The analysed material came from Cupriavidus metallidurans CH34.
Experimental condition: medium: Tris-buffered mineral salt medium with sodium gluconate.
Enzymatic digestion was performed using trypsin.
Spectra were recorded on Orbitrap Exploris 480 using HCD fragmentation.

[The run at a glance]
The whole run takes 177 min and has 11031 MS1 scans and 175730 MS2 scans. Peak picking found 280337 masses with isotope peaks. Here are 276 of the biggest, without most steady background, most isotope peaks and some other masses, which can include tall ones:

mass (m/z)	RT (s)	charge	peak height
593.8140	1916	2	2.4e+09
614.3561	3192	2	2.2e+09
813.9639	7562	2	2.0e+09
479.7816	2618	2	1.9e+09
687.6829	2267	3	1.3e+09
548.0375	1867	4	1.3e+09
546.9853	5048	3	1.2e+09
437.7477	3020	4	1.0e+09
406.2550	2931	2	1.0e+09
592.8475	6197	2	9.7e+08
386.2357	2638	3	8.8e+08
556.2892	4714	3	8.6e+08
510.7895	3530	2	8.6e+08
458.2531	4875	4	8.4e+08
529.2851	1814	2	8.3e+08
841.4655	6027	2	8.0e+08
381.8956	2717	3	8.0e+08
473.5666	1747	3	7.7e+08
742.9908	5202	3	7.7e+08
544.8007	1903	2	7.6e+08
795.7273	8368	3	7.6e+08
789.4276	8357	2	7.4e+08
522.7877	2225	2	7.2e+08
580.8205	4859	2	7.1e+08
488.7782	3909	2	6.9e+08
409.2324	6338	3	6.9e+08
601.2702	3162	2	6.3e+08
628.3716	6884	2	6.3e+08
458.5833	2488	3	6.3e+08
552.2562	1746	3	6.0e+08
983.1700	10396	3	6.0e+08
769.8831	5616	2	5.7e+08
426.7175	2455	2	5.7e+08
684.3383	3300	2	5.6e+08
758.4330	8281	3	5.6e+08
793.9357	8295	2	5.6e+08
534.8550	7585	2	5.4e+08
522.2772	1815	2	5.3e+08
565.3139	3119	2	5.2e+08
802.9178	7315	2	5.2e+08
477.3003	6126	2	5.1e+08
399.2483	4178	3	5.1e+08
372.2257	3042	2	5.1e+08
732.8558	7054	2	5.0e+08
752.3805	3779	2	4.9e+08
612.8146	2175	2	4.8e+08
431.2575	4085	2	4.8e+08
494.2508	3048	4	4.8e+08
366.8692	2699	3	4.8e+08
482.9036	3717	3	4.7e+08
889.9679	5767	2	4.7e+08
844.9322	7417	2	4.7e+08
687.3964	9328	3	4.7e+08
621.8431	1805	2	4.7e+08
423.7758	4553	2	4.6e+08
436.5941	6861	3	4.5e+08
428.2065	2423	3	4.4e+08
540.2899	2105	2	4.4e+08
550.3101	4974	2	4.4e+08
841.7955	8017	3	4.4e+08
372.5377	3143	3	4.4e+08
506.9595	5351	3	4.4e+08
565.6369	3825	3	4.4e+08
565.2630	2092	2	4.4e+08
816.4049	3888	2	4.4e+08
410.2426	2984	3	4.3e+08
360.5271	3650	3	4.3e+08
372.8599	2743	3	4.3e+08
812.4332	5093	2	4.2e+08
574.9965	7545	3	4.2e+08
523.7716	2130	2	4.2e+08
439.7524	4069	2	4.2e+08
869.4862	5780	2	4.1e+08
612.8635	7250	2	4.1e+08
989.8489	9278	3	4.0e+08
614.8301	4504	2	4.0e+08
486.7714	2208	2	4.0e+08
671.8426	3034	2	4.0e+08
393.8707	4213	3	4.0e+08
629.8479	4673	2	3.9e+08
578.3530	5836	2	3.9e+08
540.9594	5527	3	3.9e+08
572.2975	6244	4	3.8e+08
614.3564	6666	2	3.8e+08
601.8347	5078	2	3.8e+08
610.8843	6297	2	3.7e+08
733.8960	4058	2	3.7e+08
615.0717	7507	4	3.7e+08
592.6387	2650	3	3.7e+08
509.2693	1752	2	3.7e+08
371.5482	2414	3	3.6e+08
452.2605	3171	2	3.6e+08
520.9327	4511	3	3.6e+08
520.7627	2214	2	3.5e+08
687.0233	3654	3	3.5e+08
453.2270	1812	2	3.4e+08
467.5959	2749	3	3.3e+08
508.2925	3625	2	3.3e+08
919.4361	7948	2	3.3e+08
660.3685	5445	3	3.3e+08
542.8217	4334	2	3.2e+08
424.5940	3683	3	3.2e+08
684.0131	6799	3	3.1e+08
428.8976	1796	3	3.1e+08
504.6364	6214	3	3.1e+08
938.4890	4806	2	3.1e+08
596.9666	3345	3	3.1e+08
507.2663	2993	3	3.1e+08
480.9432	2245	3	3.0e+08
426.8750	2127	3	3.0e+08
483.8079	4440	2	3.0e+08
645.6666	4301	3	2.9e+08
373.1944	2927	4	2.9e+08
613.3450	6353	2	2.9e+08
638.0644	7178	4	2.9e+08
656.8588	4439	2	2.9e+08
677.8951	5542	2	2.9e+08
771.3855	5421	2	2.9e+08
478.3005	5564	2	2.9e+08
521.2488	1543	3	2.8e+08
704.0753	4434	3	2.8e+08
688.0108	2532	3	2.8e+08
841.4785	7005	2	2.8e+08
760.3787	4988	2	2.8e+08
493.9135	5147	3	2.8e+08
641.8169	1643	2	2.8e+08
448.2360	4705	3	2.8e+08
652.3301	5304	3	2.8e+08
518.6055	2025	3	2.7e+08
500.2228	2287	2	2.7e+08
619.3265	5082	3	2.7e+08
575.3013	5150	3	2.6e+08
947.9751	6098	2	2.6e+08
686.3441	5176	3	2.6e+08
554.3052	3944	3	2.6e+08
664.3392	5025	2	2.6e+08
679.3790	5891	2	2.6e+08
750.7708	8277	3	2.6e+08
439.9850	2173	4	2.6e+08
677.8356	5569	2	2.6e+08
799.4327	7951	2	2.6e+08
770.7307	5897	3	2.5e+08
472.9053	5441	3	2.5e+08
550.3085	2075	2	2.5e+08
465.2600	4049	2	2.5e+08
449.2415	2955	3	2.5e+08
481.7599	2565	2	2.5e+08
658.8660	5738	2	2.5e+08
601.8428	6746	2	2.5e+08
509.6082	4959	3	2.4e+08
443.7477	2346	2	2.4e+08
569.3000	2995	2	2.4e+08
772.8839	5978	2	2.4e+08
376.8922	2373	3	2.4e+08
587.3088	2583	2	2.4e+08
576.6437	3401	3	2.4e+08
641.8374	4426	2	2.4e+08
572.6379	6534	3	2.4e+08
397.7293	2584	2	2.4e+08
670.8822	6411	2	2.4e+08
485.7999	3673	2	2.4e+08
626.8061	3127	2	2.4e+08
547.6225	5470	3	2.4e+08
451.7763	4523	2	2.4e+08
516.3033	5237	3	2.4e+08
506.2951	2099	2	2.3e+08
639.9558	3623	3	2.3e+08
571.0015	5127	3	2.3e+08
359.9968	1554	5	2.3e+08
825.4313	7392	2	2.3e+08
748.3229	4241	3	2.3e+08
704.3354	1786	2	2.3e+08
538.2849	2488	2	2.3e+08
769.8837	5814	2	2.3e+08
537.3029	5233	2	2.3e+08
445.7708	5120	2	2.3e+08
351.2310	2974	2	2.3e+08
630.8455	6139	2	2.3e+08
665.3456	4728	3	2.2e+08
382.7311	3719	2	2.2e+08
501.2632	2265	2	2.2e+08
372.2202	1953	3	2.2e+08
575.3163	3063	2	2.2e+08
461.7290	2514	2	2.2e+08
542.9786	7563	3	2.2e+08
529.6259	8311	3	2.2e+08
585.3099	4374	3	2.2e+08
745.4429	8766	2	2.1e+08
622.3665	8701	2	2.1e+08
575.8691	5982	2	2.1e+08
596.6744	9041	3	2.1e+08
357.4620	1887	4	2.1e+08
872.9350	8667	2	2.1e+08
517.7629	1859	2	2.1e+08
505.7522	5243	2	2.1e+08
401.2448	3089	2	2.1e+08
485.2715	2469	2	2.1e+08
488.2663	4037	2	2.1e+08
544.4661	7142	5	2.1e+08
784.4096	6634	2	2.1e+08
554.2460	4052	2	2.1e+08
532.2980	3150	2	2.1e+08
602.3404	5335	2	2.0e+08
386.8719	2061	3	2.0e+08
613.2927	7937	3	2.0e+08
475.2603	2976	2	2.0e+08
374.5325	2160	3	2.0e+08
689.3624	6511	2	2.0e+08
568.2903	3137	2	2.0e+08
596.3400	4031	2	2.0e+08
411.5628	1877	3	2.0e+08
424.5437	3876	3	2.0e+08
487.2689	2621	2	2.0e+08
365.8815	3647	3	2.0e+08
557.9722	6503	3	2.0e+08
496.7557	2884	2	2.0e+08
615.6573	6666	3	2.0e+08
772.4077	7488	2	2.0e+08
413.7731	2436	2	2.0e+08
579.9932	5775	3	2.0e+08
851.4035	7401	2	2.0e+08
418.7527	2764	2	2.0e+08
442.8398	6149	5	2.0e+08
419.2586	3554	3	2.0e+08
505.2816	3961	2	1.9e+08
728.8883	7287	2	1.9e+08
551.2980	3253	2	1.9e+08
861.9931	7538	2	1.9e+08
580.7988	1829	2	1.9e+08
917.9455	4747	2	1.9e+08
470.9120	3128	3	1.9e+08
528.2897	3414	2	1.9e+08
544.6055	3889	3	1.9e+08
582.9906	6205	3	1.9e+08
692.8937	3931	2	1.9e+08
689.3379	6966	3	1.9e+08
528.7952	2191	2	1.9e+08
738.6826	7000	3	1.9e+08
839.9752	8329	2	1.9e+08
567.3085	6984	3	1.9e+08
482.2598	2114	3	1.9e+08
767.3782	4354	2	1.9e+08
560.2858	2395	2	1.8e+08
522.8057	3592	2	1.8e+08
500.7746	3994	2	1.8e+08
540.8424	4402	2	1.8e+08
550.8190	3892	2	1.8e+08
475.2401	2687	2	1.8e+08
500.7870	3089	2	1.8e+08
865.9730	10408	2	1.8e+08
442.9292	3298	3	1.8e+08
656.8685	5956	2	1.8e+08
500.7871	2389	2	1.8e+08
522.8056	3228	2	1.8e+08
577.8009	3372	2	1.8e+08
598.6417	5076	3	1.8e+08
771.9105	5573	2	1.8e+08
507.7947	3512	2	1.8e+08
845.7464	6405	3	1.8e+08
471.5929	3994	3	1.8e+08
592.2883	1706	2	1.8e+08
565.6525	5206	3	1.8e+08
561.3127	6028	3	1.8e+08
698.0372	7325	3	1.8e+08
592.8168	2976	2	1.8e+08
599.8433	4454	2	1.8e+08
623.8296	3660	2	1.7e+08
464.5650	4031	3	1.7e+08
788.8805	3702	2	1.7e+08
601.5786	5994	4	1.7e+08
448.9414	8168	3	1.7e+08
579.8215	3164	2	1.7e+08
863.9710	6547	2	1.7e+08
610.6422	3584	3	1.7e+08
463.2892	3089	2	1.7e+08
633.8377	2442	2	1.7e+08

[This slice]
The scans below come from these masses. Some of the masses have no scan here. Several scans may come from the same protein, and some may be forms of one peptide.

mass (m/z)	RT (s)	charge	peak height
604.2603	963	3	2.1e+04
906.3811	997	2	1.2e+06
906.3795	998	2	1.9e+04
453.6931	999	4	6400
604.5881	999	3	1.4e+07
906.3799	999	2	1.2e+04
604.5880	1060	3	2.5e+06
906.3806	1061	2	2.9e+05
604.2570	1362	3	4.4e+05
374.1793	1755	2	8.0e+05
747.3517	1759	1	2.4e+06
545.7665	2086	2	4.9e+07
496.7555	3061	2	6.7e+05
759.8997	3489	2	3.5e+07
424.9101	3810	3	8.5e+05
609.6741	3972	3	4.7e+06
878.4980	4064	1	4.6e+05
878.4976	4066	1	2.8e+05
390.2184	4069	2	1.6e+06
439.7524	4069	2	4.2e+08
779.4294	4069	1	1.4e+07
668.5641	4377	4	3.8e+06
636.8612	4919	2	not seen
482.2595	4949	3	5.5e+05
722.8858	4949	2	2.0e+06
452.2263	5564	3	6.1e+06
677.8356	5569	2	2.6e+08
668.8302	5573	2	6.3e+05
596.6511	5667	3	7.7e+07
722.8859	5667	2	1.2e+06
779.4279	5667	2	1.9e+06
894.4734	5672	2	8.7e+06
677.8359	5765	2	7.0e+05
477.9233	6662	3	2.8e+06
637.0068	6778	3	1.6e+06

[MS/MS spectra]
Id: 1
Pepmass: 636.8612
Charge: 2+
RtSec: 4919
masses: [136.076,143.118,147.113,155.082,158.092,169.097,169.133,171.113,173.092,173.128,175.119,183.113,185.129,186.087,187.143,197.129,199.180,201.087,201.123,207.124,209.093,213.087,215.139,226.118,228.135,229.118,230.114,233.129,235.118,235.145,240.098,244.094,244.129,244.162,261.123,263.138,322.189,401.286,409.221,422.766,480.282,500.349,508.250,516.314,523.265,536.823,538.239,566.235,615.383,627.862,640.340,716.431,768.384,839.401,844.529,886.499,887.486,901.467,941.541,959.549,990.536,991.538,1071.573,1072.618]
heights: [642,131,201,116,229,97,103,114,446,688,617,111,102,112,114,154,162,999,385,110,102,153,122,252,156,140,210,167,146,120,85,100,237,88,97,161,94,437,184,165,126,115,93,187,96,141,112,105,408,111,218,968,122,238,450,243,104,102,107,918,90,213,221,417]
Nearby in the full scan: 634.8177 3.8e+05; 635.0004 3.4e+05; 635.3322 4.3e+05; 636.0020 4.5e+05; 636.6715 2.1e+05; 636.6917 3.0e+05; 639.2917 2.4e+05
Fragment matches:
ion	m/z
y1 +R	175.119
y3 +IL	401.286
y4 +D	516.314
y5 +V	615.383
y6 +T	716.431
y7 +K	844.529
y7^2	422.766
y8 +D	959.549
y8^2	480.282
y9^2 +I	536.823
b2 +AE	201.087
y1-17	158.092
y8-18	941.541
a2	173.092
prec-18^2	627.862
int(TV-28)	173.128
int(TV-18)	183.113
int(TV)	201.123
int(ID)	229.118
int(DK)	244.129
Candidates, best first:
1. AEIDKTVDILR (confidence 99%)
Protein: Trigger factor (tig, Q1LM61)

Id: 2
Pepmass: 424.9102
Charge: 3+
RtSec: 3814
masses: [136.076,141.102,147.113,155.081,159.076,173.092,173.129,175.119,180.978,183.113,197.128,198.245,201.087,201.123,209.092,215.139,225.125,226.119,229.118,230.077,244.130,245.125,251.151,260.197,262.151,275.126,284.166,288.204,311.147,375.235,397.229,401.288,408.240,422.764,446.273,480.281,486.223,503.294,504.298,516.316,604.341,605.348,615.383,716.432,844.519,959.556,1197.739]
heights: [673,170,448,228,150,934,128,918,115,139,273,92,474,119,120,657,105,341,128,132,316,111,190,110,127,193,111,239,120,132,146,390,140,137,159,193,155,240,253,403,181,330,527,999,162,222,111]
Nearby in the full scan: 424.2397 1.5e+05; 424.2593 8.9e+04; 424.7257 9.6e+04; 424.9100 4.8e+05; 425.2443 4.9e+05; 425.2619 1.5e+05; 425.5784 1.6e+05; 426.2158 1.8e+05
The same neutral mass as scan 1, at another charge, but 18 min earlier. Shared peaks include that scan's y3, y4, y5, y6, y7, y7^2, y8 and y8^2.
Fragment matches:
ion	m/z
y1 +R	175.119
y2 +L	288.204
y3 +I	401.288
y4 +D	516.316
y5 +V	615.383
y6 +T	716.432
y7 +K	844.519
y7^2	422.764
y8 +D	959.556
y8^2	480.281
b2 +AE	201.087
a2	173.092
int(TV-28)	173.129
int(TV-18)	183.113
int(TV)	201.123
int(ID)	229.118
int(DK)	244.130
Candidates, best first:
1. AEIDKTVDILR (confidence 99%)
Protein: Trigger factor (tig, Q1LM61)

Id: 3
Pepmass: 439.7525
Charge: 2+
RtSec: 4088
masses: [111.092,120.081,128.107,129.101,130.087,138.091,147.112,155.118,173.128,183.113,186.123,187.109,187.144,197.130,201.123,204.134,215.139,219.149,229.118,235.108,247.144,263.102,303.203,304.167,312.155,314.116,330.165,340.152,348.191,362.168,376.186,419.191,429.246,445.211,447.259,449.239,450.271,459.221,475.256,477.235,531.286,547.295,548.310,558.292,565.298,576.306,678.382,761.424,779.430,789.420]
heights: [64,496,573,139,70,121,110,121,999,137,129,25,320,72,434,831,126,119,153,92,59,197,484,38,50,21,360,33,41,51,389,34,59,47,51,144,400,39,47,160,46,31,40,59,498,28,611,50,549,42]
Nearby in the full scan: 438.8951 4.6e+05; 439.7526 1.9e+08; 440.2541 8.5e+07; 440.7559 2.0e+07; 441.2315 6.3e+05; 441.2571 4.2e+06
Fragment matches:
ion	m/z
y1 +K	147.112
y2 +G	204.134
y3 +V	303.203
y4 +F	450.271
y5 +D	565.298
y6 +L	678.382
y7 +T	779.430
b2 +VT	201.123
b5 +LDF	576.306
y1-18	129.101
y1-17	130.087
y2-18	186.123
y2-17	187.109
y7-18	761.424
b2-18	183.113
b5-18	558.292
a2	173.128
a5	548.310
int(TL-28)	187.144
int(TL-18)	197.130
int(TL)	215.139
int(FV-28)	219.149
int(LD)	229.118
int(DF-28)	235.108
int(FV)	247.144
int(DF)	263.102
int(FVG)	304.167
int(TLD-18)	312.155
int(TLD)	330.165
int(DFV)	362.168
int(LDF)	376.186
int(DFVG)	419.191
int(LDFV)	475.256
int(TLDF)	477.235
F immonium	120.081
Candidates, best first:
1. VTLDFVGK (confidence 99%)
Protein: Trigger factor (tig, Q1LM61)

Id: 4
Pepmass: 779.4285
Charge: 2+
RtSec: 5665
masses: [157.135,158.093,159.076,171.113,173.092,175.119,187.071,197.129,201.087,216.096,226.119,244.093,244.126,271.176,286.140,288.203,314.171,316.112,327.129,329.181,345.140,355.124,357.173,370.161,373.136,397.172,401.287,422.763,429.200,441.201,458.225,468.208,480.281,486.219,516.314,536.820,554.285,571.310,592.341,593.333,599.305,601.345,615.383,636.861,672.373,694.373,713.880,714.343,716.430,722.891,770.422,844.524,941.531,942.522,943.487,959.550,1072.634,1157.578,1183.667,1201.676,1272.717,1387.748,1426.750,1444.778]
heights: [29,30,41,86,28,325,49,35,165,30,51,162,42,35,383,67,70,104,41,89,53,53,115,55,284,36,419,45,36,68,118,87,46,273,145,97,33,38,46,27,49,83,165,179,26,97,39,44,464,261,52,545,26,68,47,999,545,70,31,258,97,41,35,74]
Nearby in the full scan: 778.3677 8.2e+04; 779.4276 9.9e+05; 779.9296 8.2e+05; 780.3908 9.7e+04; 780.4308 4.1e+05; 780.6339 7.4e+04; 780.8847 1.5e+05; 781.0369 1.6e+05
Relative to scan 2, the neutral mass is about 285.13 Da heavier. The peaks in common include that scan's y3, y4, y5, y6, y7, y7^2, y8 and y8^2. Shifted by that mass: that scan's b2 to 486.219 (b5 here).
Fragment matches:
ion	m/z
y1 +R	175.119
y2 +L	288.203
y3 +I	401.287
y4 +D	516.314
y5 +V	615.383
y6 +T	716.430
y7 +K	844.524
y7^2	422.763
y8 +D	959.550
y8^2	480.281
y9 +I	1072.634
y9^2	536.820
y10 +E	1201.676
y10^2	601.345
y11 +A	1272.717
y11^2	636.861
y12 +D	1387.748
y12^2	694.373
y13 +G	1444.778
y13^2	722.891
b2 +IG	171.113
b3 +D	286.140
b4 +A	357.173
b5 +E	486.219
b6 +I	599.305
b11	1157.578
y1-17	158.093
y2-17	271.176
y8-18	941.531
y8-17	942.522
y10-18	1183.667
y10-18^2	592.341
y13-18	1426.750
y13-18^2	713.880
b5-18	468.208
a4	329.181
a5	458.225
a6	571.310
prec-18^2	770.422
int(DA-28)	159.076
int(AE-28)	173.092
int(DA)	187.071
int(AE)	201.087
int(GDA)	244.093
int(AEI)	314.171
int(DAE)	316.112
int(GDAE)	373.136
int(DAEI)	429.200
Candidates, best first:
1. IGDAEIDKTVDILR (confidence 99%)
Protein: Trigger factor (tig, Q1LM61)

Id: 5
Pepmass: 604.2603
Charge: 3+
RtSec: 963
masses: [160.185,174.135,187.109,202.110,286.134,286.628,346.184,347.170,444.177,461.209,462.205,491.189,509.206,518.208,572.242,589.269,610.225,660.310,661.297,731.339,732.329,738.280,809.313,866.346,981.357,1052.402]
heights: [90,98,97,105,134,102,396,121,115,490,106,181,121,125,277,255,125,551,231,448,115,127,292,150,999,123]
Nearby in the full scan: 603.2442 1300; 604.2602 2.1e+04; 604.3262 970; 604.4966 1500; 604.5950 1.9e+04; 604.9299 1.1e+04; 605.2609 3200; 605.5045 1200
Fragment matches:
ion	m/z
y3 +GDR	347.170
y4 +N	461.209
y5 +Q	589.269
y6 +A	660.310
y7 +A	731.339
b6	509.206
b9 +GDG	738.280
b11 +GA	866.346
b12 +D	981.357
b12^2	491.189
y4-17	444.177
y5-17	572.242
y5-18^2	286.134
y5-17^2	286.628
Candidates, best first:
1. GDAGAHGDGGADVAAQNGDR (confidence 90%)
Protein: Trigger factor (tig, Q1LM61)

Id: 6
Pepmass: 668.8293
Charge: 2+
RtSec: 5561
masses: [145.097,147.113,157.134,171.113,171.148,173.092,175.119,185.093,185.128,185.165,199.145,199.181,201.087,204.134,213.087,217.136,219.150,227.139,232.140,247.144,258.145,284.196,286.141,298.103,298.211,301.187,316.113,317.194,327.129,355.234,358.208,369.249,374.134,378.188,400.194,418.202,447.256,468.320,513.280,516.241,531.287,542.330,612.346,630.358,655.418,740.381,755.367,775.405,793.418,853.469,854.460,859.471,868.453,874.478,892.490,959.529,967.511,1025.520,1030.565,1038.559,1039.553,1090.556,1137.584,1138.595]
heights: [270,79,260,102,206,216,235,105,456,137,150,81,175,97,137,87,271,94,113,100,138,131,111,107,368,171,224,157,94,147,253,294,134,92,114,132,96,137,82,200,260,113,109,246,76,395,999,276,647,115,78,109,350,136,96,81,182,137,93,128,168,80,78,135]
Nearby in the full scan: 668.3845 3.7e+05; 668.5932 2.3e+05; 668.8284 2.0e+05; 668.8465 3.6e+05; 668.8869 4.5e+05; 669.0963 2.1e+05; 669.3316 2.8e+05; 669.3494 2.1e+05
Fragment matches: nothing assigned
Candidates, best first: not identified

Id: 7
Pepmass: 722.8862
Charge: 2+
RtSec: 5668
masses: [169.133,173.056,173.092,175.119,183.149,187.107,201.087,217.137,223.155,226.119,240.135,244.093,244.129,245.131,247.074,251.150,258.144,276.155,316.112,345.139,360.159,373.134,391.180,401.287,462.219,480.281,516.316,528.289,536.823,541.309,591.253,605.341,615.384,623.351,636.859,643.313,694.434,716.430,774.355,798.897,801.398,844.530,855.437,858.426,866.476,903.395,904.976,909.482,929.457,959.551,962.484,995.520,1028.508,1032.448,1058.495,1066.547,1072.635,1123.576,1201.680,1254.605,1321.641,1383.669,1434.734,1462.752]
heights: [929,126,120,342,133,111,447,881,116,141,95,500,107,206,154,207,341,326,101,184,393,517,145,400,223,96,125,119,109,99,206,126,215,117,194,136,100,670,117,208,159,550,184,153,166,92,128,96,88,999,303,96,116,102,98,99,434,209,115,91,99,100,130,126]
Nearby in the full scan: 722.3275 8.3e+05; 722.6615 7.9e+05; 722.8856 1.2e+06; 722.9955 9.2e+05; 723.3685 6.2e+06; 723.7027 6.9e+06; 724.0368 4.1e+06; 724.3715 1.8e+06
Compared with scan 4, this peptide measures about 113.08 Da lighter. The two peak together, so the shorter may have broken off the longer in the ion source. Recurring here: scan 4's y6, y7, y8, y8^2, y9, y9^2, y10 and y11^2. Shifted by that mass: scan 4's b3 to 173.056 (b2 here), b4 to 244.093 (b3 here), b5 to 373.134 (b4 here).
Fragment matches:
ion	m/z
y1 +R	175.119
y3 +IL	401.287
y4 +D	516.316
y5 +V	615.384
y6 +T	716.430
y7 +K	844.530
y8 +D	959.551
y8^2	480.281
y9 +I	1072.635
y9^2	536.823
y10 +E	1201.680
y11^2 +A	636.859
b2 +GD	173.056
b3 +A	244.093
b4 +E	373.134
b9	929.457
a4	345.139
int(DAE)	316.112
Candidates, best first:
1. GDAEIDKTVDILR (confidence 99%)
Protein: Trigger factor (tig, Q1LM61)

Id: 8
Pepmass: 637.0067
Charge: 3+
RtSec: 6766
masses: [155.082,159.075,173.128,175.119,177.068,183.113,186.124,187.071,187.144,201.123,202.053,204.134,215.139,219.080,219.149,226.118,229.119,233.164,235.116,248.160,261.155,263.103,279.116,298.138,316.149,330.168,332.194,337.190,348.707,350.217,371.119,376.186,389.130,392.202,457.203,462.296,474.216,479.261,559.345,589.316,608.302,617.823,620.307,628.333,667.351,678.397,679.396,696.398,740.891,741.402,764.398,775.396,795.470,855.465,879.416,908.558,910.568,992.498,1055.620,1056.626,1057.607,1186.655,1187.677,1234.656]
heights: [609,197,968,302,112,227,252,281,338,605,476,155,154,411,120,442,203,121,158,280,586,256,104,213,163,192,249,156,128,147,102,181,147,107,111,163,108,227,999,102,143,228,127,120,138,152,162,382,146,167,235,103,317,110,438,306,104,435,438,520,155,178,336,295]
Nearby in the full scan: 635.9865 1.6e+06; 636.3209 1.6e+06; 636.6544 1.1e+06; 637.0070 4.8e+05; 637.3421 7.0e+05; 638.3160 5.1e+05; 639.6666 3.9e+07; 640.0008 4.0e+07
Fragment matches:
ion	m/z
y2 +GK	204.134
y3 +G	261.155
y4 +A	332.194
y5 +F	479.261
y6 +E	608.302
y8 +GV	764.398
y9 +D	879.416
y10 +I	992.498
y11^2 +K(cam)	589.316
y12 +G	1234.656
y12^2	617.823
y13^2 +V	667.351
y14^2 +F	740.891
b2 +VT	201.123
y2-18	186.124
b2-18	183.113
a2	173.128
int(TLD)	330.168
int(LDF)	376.186
Candidates, best first:
1. VTLDFVGK(cam)IDGVEFAGGK (confidence 90%)
Protein: Trigger factor (tig, Q1LM61)

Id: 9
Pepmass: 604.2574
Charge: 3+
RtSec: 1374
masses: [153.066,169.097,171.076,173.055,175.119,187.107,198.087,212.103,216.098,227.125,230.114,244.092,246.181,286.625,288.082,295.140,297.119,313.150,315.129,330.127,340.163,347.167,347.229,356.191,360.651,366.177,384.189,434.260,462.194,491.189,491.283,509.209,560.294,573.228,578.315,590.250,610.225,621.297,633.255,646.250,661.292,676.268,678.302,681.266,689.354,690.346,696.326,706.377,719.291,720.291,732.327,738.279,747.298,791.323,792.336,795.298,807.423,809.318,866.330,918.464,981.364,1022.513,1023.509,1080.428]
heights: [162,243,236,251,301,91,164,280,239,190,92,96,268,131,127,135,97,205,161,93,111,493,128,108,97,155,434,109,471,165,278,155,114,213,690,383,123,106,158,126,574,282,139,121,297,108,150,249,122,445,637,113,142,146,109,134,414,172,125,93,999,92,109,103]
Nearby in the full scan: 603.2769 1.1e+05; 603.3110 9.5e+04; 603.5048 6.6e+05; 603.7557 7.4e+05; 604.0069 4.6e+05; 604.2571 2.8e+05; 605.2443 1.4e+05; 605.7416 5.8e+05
Same precursor as scan 5, but 7 min later. Shared peaks include that scan's b6, b9, b11, b12, b12^2 and y3.
Fragment matches:
ion	m/z
y1 +R	175.119
y3 +GD	347.167
y5^2 +QN	295.140
y7^2 +AA	366.177
b2 +GD	173.055
b3 +A	244.092
b6 +GAH	509.209
b8 +GD	681.266
b9 +G	738.279
b10 +G	795.298
b11 +A	866.330
b12 +D	981.364
b12^2	491.189
b13 +V	1080.428
y5-17^2	286.625
a3	216.098
int(DAGA)	315.129
Candidates, best first:
1. GDAGAHGDGGADVAAQNGDR (confidence 90%)
Protein: Trigger factor (tig, Q1LM61)

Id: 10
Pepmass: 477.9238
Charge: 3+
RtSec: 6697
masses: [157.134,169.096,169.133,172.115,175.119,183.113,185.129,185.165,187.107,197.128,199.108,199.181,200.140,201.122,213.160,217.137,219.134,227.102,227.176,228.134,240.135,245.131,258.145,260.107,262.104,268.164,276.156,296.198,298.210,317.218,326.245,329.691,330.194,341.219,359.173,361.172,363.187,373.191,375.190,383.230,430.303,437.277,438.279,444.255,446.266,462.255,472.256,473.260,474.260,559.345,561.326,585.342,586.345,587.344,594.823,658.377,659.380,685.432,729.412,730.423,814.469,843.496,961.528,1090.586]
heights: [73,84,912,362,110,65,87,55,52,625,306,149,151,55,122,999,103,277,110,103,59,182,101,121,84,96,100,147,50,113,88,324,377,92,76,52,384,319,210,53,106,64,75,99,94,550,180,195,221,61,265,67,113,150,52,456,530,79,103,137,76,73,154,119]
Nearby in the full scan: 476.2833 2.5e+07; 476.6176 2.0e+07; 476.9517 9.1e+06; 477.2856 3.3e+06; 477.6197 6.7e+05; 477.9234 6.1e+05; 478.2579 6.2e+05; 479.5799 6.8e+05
Fragment matches:
ion	m/z
y3 +GLK	317.218
y4 +L	430.303
y7 +T(-h2o)AT	685.432
y8 +E	814.469
y9 +F	961.528
y10 +E	1090.586
b2 +ML	245.131
a2	217.137
prec-17^3	472.256
Candidates, best first:
1. MLPEFET(-h2o)ATLGLK (confidence 35%)
2. MLPEFETAT(-h2o)LGLK (confidence 35%)
3. none of these (confidence 30%)
Protein: Trigger factor (tig, Q1LM61), if the peptide is right

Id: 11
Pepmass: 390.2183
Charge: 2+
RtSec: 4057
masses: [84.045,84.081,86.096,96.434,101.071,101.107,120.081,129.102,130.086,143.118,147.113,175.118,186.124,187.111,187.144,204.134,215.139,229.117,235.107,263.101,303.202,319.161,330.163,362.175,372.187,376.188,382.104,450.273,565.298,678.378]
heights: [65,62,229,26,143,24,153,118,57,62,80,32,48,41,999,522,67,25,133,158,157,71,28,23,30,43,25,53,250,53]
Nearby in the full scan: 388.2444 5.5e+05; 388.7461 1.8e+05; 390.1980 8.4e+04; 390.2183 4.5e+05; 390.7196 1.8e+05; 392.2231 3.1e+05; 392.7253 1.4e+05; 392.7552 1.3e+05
Relative to scan 3, the neutral mass is about 99.07 Da lighter. The two peak together, so the shorter may have broken off the longer in the ion source. The peaks in common include scan 3's y1, y2, y3, y4, y5 and y6.
Fragment matches:
ion	m/z
y1 +K	147.113
y2 +G	204.134
y3 +V	303.202
y4 +F	450.273
y5 +D	565.298
y6 +L	678.378
b2 +TL	215.139
b3 +D	330.163
y1-18	129.102
y1-17	130.086
y2-18	186.124
y2-17	187.111
a2	187.144
int(LD)	229.117
int(DF-28)	235.107
int(DF)	263.101
int(LDF)	376.188
K-17 immonium	84.081
L/I immonium	86.096
K immonium	101.107
F immonium	120.081
Candidates, best first:
1. TLDFVGK (confidence 99%)
Protein: Trigger factor (tig, Q1LM61)

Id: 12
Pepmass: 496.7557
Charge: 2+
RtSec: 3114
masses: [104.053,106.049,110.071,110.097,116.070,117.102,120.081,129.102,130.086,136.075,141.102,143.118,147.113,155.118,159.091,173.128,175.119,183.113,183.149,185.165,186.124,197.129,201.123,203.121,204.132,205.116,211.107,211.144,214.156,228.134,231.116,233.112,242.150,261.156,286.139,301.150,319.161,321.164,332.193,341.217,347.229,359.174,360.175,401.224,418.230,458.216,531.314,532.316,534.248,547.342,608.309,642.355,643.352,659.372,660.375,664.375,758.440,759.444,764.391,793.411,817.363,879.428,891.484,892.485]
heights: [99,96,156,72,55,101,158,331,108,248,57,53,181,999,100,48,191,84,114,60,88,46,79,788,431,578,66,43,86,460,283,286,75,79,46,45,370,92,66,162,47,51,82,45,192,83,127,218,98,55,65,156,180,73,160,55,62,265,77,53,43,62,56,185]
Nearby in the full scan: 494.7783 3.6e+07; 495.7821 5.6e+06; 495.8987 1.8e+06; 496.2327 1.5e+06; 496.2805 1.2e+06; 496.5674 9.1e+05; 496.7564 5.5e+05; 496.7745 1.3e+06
Relative to scan 8, the neutral mass is about 916.50 Da lighter. The peaks in common include scan 8's y2, y3, y4, y6, y8 and y9.
Fragment matches:
ion	m/z
y1 +K	147.113
y2 +G	204.132
y3 +G	261.156
y4 +A	332.193
y6 +EF	608.309
y8 +GV	764.391
y9 +D	879.428
b3 +IDG	286.139
y1-18	129.102
y1-17	130.086
y2-18	186.124
b2-18	211.107
a2	201.123
F immonium	120.081
Candidates, best first:
1. IDGVEFAGGK (confidence 90%)
Protein: Trigger factor (tig, Q1LM61)

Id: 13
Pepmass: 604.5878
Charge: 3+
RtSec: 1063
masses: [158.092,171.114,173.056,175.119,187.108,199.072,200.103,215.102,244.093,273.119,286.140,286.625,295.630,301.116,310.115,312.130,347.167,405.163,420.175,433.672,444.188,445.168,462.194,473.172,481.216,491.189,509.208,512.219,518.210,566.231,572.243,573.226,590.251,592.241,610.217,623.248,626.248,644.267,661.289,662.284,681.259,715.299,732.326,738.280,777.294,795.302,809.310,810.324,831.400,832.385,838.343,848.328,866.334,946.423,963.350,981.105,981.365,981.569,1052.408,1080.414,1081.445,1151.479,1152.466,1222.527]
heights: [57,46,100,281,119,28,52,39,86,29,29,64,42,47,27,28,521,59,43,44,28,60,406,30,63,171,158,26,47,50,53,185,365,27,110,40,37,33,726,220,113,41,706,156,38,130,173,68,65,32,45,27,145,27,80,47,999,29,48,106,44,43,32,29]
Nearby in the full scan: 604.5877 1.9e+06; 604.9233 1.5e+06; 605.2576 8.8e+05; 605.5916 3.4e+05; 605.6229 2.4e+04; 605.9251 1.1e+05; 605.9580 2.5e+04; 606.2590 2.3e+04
Compared with scan 5, this peptide measures about 0.98 Da heavier. Recurring here: scan 5's b6, b9, b11, b12, b12^2 and y3. Shifted by that mass: scan 5's y4 to 462.194, y5 to 590.251, y6 to 661.289, y7 to 732.326.
Fragment matches:
ion	m/z
y1 +R	175.119
y3 +GD	347.167
y4 +N(deam)	462.194
y5 +Q	590.251
y5^2	295.630
y6 +A	661.289
y7 +A	732.326
y8 +V	831.400
y9 +D	946.423
b2 +GD	173.056
b3 +A	244.093
b4 +G	301.116
b6 +AH	509.208
b7 +G	566.231
b8 +D	681.259
b9 +G	738.280
b10 +G	795.302
b11 +A	866.334
b11^2	433.672
b12 +D	981.365
b12^2	491.189
b14 +VA	1151.479
y1-17	158.092
y2-17	273.119
y4-18	444.188
y4-17	445.168
y5-18	572.243
y5-17	573.226
y5-18^2	286.625
y6-17	644.267
y7-17	715.299
b10-18	777.294
b11-18	848.328
b12-18	963.350
b19-18^2	810.324
a6	481.216
a11	838.343
int(VA)	171.114
int(DV-28)	187.108
int(AQ)	200.103
int(DV)	215.102
int(ADV)	286.140
int(HGD)	310.115
Candidates, best first:
1. GDAGAHGDGGADVAAQN(deam)GDR (confidence 99%)
Protein: Trigger factor (tig, Q1LM61)

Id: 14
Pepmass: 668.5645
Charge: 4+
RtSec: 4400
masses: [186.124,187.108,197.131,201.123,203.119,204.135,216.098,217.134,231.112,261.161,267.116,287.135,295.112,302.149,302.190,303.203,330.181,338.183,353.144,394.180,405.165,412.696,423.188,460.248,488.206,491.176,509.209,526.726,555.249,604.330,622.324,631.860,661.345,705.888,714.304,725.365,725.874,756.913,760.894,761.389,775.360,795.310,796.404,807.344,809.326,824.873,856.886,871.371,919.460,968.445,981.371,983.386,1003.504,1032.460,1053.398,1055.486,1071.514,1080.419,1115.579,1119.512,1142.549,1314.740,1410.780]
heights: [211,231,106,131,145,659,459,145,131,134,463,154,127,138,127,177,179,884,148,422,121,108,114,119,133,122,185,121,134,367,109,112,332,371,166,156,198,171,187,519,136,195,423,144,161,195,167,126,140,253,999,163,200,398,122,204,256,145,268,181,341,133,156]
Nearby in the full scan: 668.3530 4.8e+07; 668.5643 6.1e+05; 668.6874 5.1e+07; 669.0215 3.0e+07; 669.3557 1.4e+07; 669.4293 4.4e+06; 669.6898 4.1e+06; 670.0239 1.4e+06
Fragment matches:
ion	m/z
y2 +GK	204.135
y3 +V	303.203
y12^2	661.345
y13^2 +Q	725.365
y14^2 +A	760.894
y15^2 +A	796.404
b6	509.209
b10	795.310
b12 +AD	981.371
b13 +V	1080.419
y2-18	186.124
y2-17	187.108
a3	216.098
Candidates, best first:
1. GDAGAHGDGGADVAAQN(deam)GDRVTLDFVGK (confidence 40%)
2. none of these (confidence 60%)
Protein: Trigger factor (tig, Q1LM61), if the peptide is right

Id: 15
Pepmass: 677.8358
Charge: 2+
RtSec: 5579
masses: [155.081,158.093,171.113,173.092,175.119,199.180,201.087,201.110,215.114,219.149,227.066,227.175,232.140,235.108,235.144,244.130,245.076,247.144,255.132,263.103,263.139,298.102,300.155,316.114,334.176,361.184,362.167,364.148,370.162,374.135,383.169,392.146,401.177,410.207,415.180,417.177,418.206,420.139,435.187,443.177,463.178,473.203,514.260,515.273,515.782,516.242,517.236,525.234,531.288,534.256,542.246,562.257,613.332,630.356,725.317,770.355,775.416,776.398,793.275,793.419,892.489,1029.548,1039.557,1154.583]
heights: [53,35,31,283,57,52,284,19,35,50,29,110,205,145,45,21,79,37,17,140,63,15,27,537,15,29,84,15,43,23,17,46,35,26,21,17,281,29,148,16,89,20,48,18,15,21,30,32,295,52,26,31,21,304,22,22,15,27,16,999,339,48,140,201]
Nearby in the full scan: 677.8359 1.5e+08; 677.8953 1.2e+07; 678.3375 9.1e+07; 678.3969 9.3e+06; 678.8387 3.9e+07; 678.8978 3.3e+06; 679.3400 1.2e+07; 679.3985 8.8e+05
Fragment matches:
ion	m/z
y1 +R	175.119
y2 +G	232.140
y3 +E	361.184
y4 +G	418.206
y5 +L	531.288
y6 +V	630.356
y7 +Y	793.419
y8 +V	892.489
y9 +F	1039.557
y10 +D	1154.583
b2 +AE	201.087
b3 +D	316.114
b4 +F	463.178
b6 +VY	725.317
y1-17	158.093
y2-17	215.114
y4-17	401.177
y5-17	514.260
y6-17	613.332
y7-18	775.416
y7-17	776.398
b3-18	298.102
a2	173.092
a4	435.187
int(LG)	171.113
int(FV-28)	219.149
int(ED-18)	227.066
int(DF-28)	235.108
int(VY-28)	235.144
int(ED)	245.076
int(FV)	247.144
int(DF)	263.103
int(VY)	263.139
int(LGE)	300.155
int(EDF-18)	374.135
int(EDF)	392.146
int(FVY)	410.207
int(DFVY)	525.234
Candidates, best first:
1. AEDFVYVLGEGR (confidence 99%)
Protein: Trigger factor (tig, Q1LM61)

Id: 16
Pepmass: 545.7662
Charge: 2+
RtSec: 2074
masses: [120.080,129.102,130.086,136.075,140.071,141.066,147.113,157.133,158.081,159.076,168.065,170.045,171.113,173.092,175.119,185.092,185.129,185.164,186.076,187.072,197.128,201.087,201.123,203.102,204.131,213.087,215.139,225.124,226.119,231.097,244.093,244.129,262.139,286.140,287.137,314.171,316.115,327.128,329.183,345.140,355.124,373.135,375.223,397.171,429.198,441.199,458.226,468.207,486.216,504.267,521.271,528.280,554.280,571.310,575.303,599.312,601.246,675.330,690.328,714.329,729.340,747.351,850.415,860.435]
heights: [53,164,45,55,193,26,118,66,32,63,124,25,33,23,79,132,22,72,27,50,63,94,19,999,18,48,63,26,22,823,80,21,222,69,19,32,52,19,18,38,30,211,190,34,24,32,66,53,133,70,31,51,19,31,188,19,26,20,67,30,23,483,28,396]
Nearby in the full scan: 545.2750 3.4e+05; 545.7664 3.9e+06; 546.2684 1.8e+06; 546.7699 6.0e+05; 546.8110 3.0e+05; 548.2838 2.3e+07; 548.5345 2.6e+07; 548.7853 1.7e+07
Fragment matches:
ion	m/z
y1 +K	147.113
y2 +D	262.139
y3 +I	375.223
y4 +E	504.267
y5 +A	575.303
y6 +D	690.328
y7 +G	747.351
y8 +I	860.435
b2 +TE	231.097
y1-18	129.102
y1-17	130.086
y2-18	244.129
y7-18	729.340
b2-18	213.087
a2	203.102
int(DA-28)	159.076
int(IG)	171.113
int(AE-28)	173.092
int(DA)	187.072
int(AE)	201.087
int(GDA)	244.093
int(IGD)	286.140
int(AEI)	314.171
int(DAE)	316.115
int(GDAE)	373.135
int(DAEI)	429.198
Candidates, best first:
1. TEIGDAEIDK (confidence 99%)
Protein: Trigger factor (tig, Q1LM61)

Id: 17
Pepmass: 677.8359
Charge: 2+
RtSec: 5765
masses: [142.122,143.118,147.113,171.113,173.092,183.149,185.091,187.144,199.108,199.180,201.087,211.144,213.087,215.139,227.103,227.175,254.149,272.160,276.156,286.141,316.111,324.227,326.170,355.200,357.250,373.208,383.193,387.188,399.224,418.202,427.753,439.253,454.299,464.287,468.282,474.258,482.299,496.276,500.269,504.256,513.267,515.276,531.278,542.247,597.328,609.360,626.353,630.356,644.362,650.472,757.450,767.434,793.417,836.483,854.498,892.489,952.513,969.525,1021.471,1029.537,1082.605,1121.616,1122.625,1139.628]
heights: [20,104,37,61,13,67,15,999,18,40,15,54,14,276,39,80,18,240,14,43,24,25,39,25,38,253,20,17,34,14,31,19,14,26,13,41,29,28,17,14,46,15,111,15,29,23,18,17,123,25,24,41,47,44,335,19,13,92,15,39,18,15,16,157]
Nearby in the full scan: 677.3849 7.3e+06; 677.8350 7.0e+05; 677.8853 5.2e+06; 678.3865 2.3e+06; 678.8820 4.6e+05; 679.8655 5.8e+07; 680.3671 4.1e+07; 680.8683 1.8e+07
The same precursor as scan 15, but 3 min later. Recurring here: scan 15's b2, b3, y4, y6, y7 and y8.
Fragment matches:
ion	m/z
y4	418.202
y6 +VL	630.356
y7 +Y	793.417
y8 +V	892.489
b2 +AE	201.087
b3 +D	316.111
a2	173.092
Candidates, best first:
1. AEDFVYVLGEGR (confidence 90%)
Protein: Trigger factor (tig, Q1LM61)
Probable co-eluting peptide: TLGLDPILGTPEK (2+), giving y1 147.113, b2 215.139, b3 272.160, y2 276.156, y3 373.208, y4 474.258, b5 500.269, y5 531.278, y6 644.362, y8 854.498, y9 969.525, y10 1082.605, y11 1139.628

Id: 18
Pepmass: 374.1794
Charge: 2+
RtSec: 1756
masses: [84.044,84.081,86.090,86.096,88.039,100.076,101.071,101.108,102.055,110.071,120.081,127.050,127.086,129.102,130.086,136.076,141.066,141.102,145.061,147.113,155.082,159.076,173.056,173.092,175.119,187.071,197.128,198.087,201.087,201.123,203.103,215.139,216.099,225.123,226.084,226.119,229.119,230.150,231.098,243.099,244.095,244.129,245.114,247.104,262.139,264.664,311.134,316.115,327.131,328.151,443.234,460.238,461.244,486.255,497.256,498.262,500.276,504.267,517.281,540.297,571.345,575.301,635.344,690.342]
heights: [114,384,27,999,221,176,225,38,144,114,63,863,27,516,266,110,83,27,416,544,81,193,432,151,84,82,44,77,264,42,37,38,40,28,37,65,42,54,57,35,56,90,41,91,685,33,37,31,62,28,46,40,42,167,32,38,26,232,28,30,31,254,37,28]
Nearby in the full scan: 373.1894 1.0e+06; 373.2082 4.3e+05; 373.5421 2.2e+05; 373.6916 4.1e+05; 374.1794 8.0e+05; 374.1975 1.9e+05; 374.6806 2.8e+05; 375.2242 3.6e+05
Compared with scan 16, the neutral mass is about 343.17 Da lighter. Shared peaks include that scan's y1, y2, y4 and y5.
Fragment matches:
ion	m/z
y1 +K	147.113
y2 +D	262.139
y4 +EI	504.267
y5 +A	575.301
b2 +GD	173.056
b3 +A	244.095
y1-18	129.102
y1-17	130.086
y2-18	244.129
y2-17	245.114
y4-18	486.255
b3-18	226.084
a2	145.061
a3	216.099
int(DA-28)	159.076
int(AE-28)	173.092
int(DA)	187.071
int(AE)	201.087
int(ID-28)	201.123
int(ID)	229.119
int(DAE)	316.115
E-18 immonium	84.044
K-17 immonium	84.081
L/I immonium	86.096
D immonium	88.039
K immonium	101.108
E immonium	102.055
Candidates, best first:
1. GDAEIDK (confidence 98%)
Protein: Trigger factor (tig, Q1LM61)

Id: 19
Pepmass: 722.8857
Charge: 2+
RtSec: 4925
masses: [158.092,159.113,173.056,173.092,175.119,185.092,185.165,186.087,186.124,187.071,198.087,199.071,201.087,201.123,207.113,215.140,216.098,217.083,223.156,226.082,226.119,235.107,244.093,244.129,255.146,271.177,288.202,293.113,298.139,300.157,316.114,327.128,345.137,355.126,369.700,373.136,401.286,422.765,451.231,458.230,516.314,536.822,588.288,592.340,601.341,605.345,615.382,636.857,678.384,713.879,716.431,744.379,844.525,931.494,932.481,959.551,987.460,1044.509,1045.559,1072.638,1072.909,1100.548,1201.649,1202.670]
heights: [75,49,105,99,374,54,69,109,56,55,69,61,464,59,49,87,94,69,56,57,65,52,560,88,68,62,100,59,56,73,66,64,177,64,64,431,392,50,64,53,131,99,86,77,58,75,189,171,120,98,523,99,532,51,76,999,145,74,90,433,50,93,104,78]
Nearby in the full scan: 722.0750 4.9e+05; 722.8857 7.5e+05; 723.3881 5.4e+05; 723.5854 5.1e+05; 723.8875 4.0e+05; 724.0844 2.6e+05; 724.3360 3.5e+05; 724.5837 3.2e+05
The same precursor as scan 7, but 12 min earlier. The peaks in common include scan 7's y4, y5, y6, y7, y8, y9, y9^2 and y11^2.
Fragment matches:
ion	m/z
y1 +R	175.119
y2 +L	288.202
y3 +I	401.286
y4 +D	516.314
y5 +V	615.382
y6 +T	716.431
y7 +K	844.525
y7^2	422.765
y8 +D	959.551
y9 +I	1072.638
y9^2	536.822
y10^2 +E	601.341
y11^2 +A	636.857
b2 +GD	173.056
b3 +A	244.093
b4 +E	373.136
y1-17	158.092
y2-17	271.177
y10-18^2	592.340
b3-18	226.082
b4-18	355.126
a3	216.098
prec-18^2	713.879
int(AE-28)	173.092
int(DA)	187.071
int(AE)	201.087
int(TV)	201.123
int(DK)	244.129
int(DAE)	316.114
Candidates, best first:
1. GDAEIDKTVDILR (confidence 99%)
Protein: Trigger factor (tig, Q1LM61)

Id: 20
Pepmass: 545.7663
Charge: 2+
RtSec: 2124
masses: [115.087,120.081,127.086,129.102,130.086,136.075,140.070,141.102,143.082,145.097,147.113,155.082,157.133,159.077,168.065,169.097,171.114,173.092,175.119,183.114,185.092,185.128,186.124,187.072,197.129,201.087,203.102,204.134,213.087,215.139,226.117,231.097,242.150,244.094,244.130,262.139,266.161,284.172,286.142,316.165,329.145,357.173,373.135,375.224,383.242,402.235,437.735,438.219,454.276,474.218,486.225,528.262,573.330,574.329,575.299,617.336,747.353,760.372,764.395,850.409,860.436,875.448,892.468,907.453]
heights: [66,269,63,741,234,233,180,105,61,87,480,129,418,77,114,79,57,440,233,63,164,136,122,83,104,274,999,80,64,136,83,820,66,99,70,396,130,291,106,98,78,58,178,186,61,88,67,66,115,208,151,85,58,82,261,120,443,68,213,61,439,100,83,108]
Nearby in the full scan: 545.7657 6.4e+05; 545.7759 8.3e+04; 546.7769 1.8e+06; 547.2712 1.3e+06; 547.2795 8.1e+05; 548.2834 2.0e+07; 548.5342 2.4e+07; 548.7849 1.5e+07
Same precursor as scan 16. The peaks in common include scan 16's b2, y1, y2, y3, y5, y7 and y8.
Fragment matches:
ion	m/z
y1 +K	147.113
y2 +D	262.139
y3 +I	375.224
y5 +AE	575.299
y7 +GD	747.353
y8 +I	860.436
b2 +TE	231.097
y1-18	129.102
y1-17	130.086
y2-18	244.130
b2-18	213.087
a2	203.102
int(GDA)	244.094
int(IGD)	286.142
int(GDAE)	373.135
Candidates, best first:
1. TEIGDAEIDK (confidence 99%)
Protein: Trigger factor (tig, Q1LM61)

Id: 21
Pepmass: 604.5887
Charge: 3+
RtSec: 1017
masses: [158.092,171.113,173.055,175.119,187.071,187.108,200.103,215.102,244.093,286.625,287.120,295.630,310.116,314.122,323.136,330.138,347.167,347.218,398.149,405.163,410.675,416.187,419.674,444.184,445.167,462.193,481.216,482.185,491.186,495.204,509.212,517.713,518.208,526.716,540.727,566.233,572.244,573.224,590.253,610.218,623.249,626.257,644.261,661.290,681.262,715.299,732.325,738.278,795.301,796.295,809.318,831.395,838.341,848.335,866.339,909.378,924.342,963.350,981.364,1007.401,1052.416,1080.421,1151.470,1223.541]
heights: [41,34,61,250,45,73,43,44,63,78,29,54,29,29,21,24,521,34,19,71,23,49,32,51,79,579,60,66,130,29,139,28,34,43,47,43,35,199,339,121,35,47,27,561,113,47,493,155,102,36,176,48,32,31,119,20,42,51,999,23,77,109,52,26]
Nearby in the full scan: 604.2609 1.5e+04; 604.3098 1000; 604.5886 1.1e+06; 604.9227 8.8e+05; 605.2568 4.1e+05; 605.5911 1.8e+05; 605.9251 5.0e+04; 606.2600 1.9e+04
The same precursor as scan 13. The peaks in common include scan 13's y1, y3, y4, y5, y5^2, y6, y7 and y8.
Fragment matches:
ion	m/z
y1 +R	175.119
y3 +GD	347.167
y4 +N(deam)	462.193
y5 +Q	590.253
y5^2	295.630
y6 +A	661.290
y7 +A	732.325
y8 +V	831.395
b2 +GD	173.055
b3 +A	244.093
b6 +GAH	509.212
b7 +G	566.233
b8 +D	681.262
b9 +G	738.278
b10 +G	795.301
b11 +A	866.339
b12 +D	981.364
b12^2	491.186
b14 +VA	1151.470
y1-17	158.092
y3-17	330.138
y4-18	444.184
y4-17	445.167
y5-18	572.244
y5-17	573.224
y5-18^2	286.625
y5-17^2	287.120
y6-17	644.261
y7-17	715.299
b11-18	848.335
b12-18	963.350
b12-18^2	482.185
a6	481.216
a11	838.341
int(VA)	171.113
int(DA)	187.071
int(DV-28)	187.108
int(AQ)	200.103
int(DV)	215.102
int(HGD)	310.116
Candidates, best first:
1. GDAGAHGDGGADVAAQN(deam)GDR (confidence 99%)
Protein: Trigger factor (tig, Q1LM61)

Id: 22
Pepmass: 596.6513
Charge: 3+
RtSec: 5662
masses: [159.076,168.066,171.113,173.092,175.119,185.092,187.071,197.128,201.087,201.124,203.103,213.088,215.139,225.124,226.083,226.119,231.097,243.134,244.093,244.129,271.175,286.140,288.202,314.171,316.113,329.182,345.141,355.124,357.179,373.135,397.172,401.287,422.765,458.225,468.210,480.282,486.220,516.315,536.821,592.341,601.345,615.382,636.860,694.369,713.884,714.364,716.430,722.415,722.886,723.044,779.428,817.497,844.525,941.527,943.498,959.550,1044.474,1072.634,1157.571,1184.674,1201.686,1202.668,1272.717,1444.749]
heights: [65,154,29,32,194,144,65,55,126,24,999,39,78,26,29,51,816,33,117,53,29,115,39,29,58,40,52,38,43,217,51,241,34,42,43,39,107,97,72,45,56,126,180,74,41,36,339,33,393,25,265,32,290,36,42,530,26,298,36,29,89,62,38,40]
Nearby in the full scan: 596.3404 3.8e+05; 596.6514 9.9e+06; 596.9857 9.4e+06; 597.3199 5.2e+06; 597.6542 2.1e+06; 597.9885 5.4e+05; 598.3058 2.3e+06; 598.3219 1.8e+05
Against scan 4, this peptide measures about 230.09 Da heavier. The two peak together, so the shorter may have broken off the longer in the ion source. Recurring here: scan 4's y9^2, y10, y10^2, y11, y11^2, y12^2, y13 and y13^2.
Fragment matches:
ion	m/z
y1 +R	175.119
y2 +L	288.202
y3 +I	401.287
y4 +D	516.315
y5 +V	615.382
y6 +T	716.430
y7 +K	844.525
y7^2	422.765
y8 +D	959.550
y8^2	480.282
y9 +I	1072.634
y9^2	536.821
y10 +E	1201.686
y10^2	601.345
y11 +A	1272.717
y11^2	636.860
y12^2 +D	694.369
y13 +G	1444.749
y13^2	722.886
y14^2 +I	779.428
b2 +TE	231.097
y2-17	271.175
y10-18^2	592.341
y13-18^2	713.884
y13-17^2	714.364
b2-18	213.088
a2	203.103
int(DA-28)	159.076
int(IG)	171.113
int(AE-28)	173.092
int(DA)	187.071
int(AE)	201.087
int(TV)	201.124
int(EI-28)	215.139
int(EI-18)	225.124
int(EI)	243.134
int(GDA)	244.093
int(DK)	244.129
int(IGD)	286.140
int(AEI)	314.171
int(DAE)	316.113
int(IGDA)	357.179
int(GDAE)	373.135
Candidates, best first:
1. TEIGDAEIDKTVDILR (confidence 99%)
Protein: Trigger factor (tig, Q1LM61)

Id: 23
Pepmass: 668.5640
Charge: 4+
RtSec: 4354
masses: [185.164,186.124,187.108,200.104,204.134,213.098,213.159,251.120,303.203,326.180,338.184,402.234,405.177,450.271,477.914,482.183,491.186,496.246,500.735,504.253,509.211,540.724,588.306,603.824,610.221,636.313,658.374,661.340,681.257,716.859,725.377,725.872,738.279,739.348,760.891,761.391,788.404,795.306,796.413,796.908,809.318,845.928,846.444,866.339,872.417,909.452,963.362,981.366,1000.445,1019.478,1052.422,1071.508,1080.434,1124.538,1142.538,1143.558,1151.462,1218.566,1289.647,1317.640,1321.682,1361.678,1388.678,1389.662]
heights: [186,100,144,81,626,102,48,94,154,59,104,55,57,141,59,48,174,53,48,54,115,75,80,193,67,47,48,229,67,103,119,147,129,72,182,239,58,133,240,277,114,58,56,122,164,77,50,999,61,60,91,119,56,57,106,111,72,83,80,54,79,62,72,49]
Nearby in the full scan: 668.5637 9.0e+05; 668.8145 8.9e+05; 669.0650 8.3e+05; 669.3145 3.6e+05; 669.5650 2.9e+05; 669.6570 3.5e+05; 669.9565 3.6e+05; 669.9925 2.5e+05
Relative to scan 21, this peptide measures about 859.48 Da heavier. Shared peaks include scan 21's b6, b8, b9, b10, b11, b12, b12^2 and b14. Shifted by that mass, divided by the ion's charge: scan 21's y4 to 1321.682 (y12 here), y5^2 to 725.377 (y13^2 here).
Fragment matches:
ion	m/z
y2 +GK	204.134
y3 +V	303.203
y4 +F	450.271
y11^2	603.824
y12 +N(deam)	1321.682
y12^2	661.340
y13^2 +Q	725.377
y14^2 +A	760.891
y15^2 +A	796.413
y16^2 +V	845.928
b6	509.211
b8 +GD	681.257
b9 +G	738.279
b10 +G	795.306
b11 +A	866.339
b12 +D	981.366
b12^2	491.186
b13 +V	1080.434
b13^2	540.724
b14 +A	1151.462
y2-18	186.124
y2-17	187.108
y13-17^2	716.859
b12-18	963.362
b12-18^2	482.183
int(AQ)	200.104
y13^2 iso1	725.872
y14^2 iso1	761.391
y15^2 iso1	796.908
Candidates, best first:
1. GDAGAHGDGGADVAAQN(deam)GDRVTLDFVGK (confidence 98%)
Protein: Trigger factor (tig, Q1LM61)

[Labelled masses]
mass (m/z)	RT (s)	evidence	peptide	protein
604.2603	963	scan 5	GDAGAHGDGGADVAAQNGDR	tig
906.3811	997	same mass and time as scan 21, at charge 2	GDAGAHGDGGADVAAQN(deam)GDR	tig
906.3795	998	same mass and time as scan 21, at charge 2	GDAGAHGDGGADVAAQN(deam)GDR	tig
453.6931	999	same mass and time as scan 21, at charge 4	GDAGAHGDGGADVAAQN(deam)GDR	tig
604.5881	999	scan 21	GDAGAHGDGGADVAAQN(deam)GDR	tig
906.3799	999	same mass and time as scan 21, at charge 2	GDAGAHGDGGADVAAQN(deam)GDR	tig
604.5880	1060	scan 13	GDAGAHGDGGADVAAQN(deam)GDR	tig
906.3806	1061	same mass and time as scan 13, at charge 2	GDAGAHGDGGADVAAQN(deam)GDR	tig
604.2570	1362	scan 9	GDAGAHGDGGADVAAQNGDR	tig
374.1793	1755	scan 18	GDAEIDK	tig
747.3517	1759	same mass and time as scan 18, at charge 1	GDAEIDK	tig
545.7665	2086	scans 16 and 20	TEIGDAEIDK	tig
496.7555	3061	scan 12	IDGVEFAGGK	tig
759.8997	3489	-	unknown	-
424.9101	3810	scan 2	AEIDKTVDILR	tig
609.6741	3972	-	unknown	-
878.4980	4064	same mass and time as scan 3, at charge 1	VTLDFVGK	tig
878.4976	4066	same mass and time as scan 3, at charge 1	VTLDFVGK	tig
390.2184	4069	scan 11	TLDFVGK	tig
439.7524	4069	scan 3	VTLDFVGK	tig
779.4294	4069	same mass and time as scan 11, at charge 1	TLDFVGK	tig
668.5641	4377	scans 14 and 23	GDAGAHGDGGADVAAQN(deam)GDRVTLDFVGK	tig
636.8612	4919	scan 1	AEIDKTVDILR	tig
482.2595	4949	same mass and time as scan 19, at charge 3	GDAEIDKTVDILR	tig
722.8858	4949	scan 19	GDAEIDKTVDILR	tig
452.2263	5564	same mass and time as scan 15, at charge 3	AEDFVYVLGEGR	tig
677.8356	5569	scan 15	AEDFVYVLGEGR	tig
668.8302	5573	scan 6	unknown	-
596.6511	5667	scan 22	TEIGDAEIDKTVDILR	tig
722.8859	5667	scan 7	GDAEIDKTVDILR	tig
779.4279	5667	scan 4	IGDAEIDKTVDILR	tig
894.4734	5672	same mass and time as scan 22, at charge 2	TEIGDAEIDKTVDILR	tig
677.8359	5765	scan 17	AEDFVYVLGEGR	tig
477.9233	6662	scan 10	MLPEFET(-h2o)ATLGLK (only a guess)	tig, if the peptide is right
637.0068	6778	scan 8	VTLDFVGK(cam)IDGVEFAGGK	tig

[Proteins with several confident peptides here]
- Scans 1, 2, 3, 4, 5, 7, 8, 9, 11, 12, 13, 15, 16, 17, 18, 19, 20, 21, 22 and 23: 13 peptides of Trigger factor (tig, Q1LM61). These scans cover residues 131-146 and 156-205 of its 449 residues. Scans 10 and 14 may belong here too.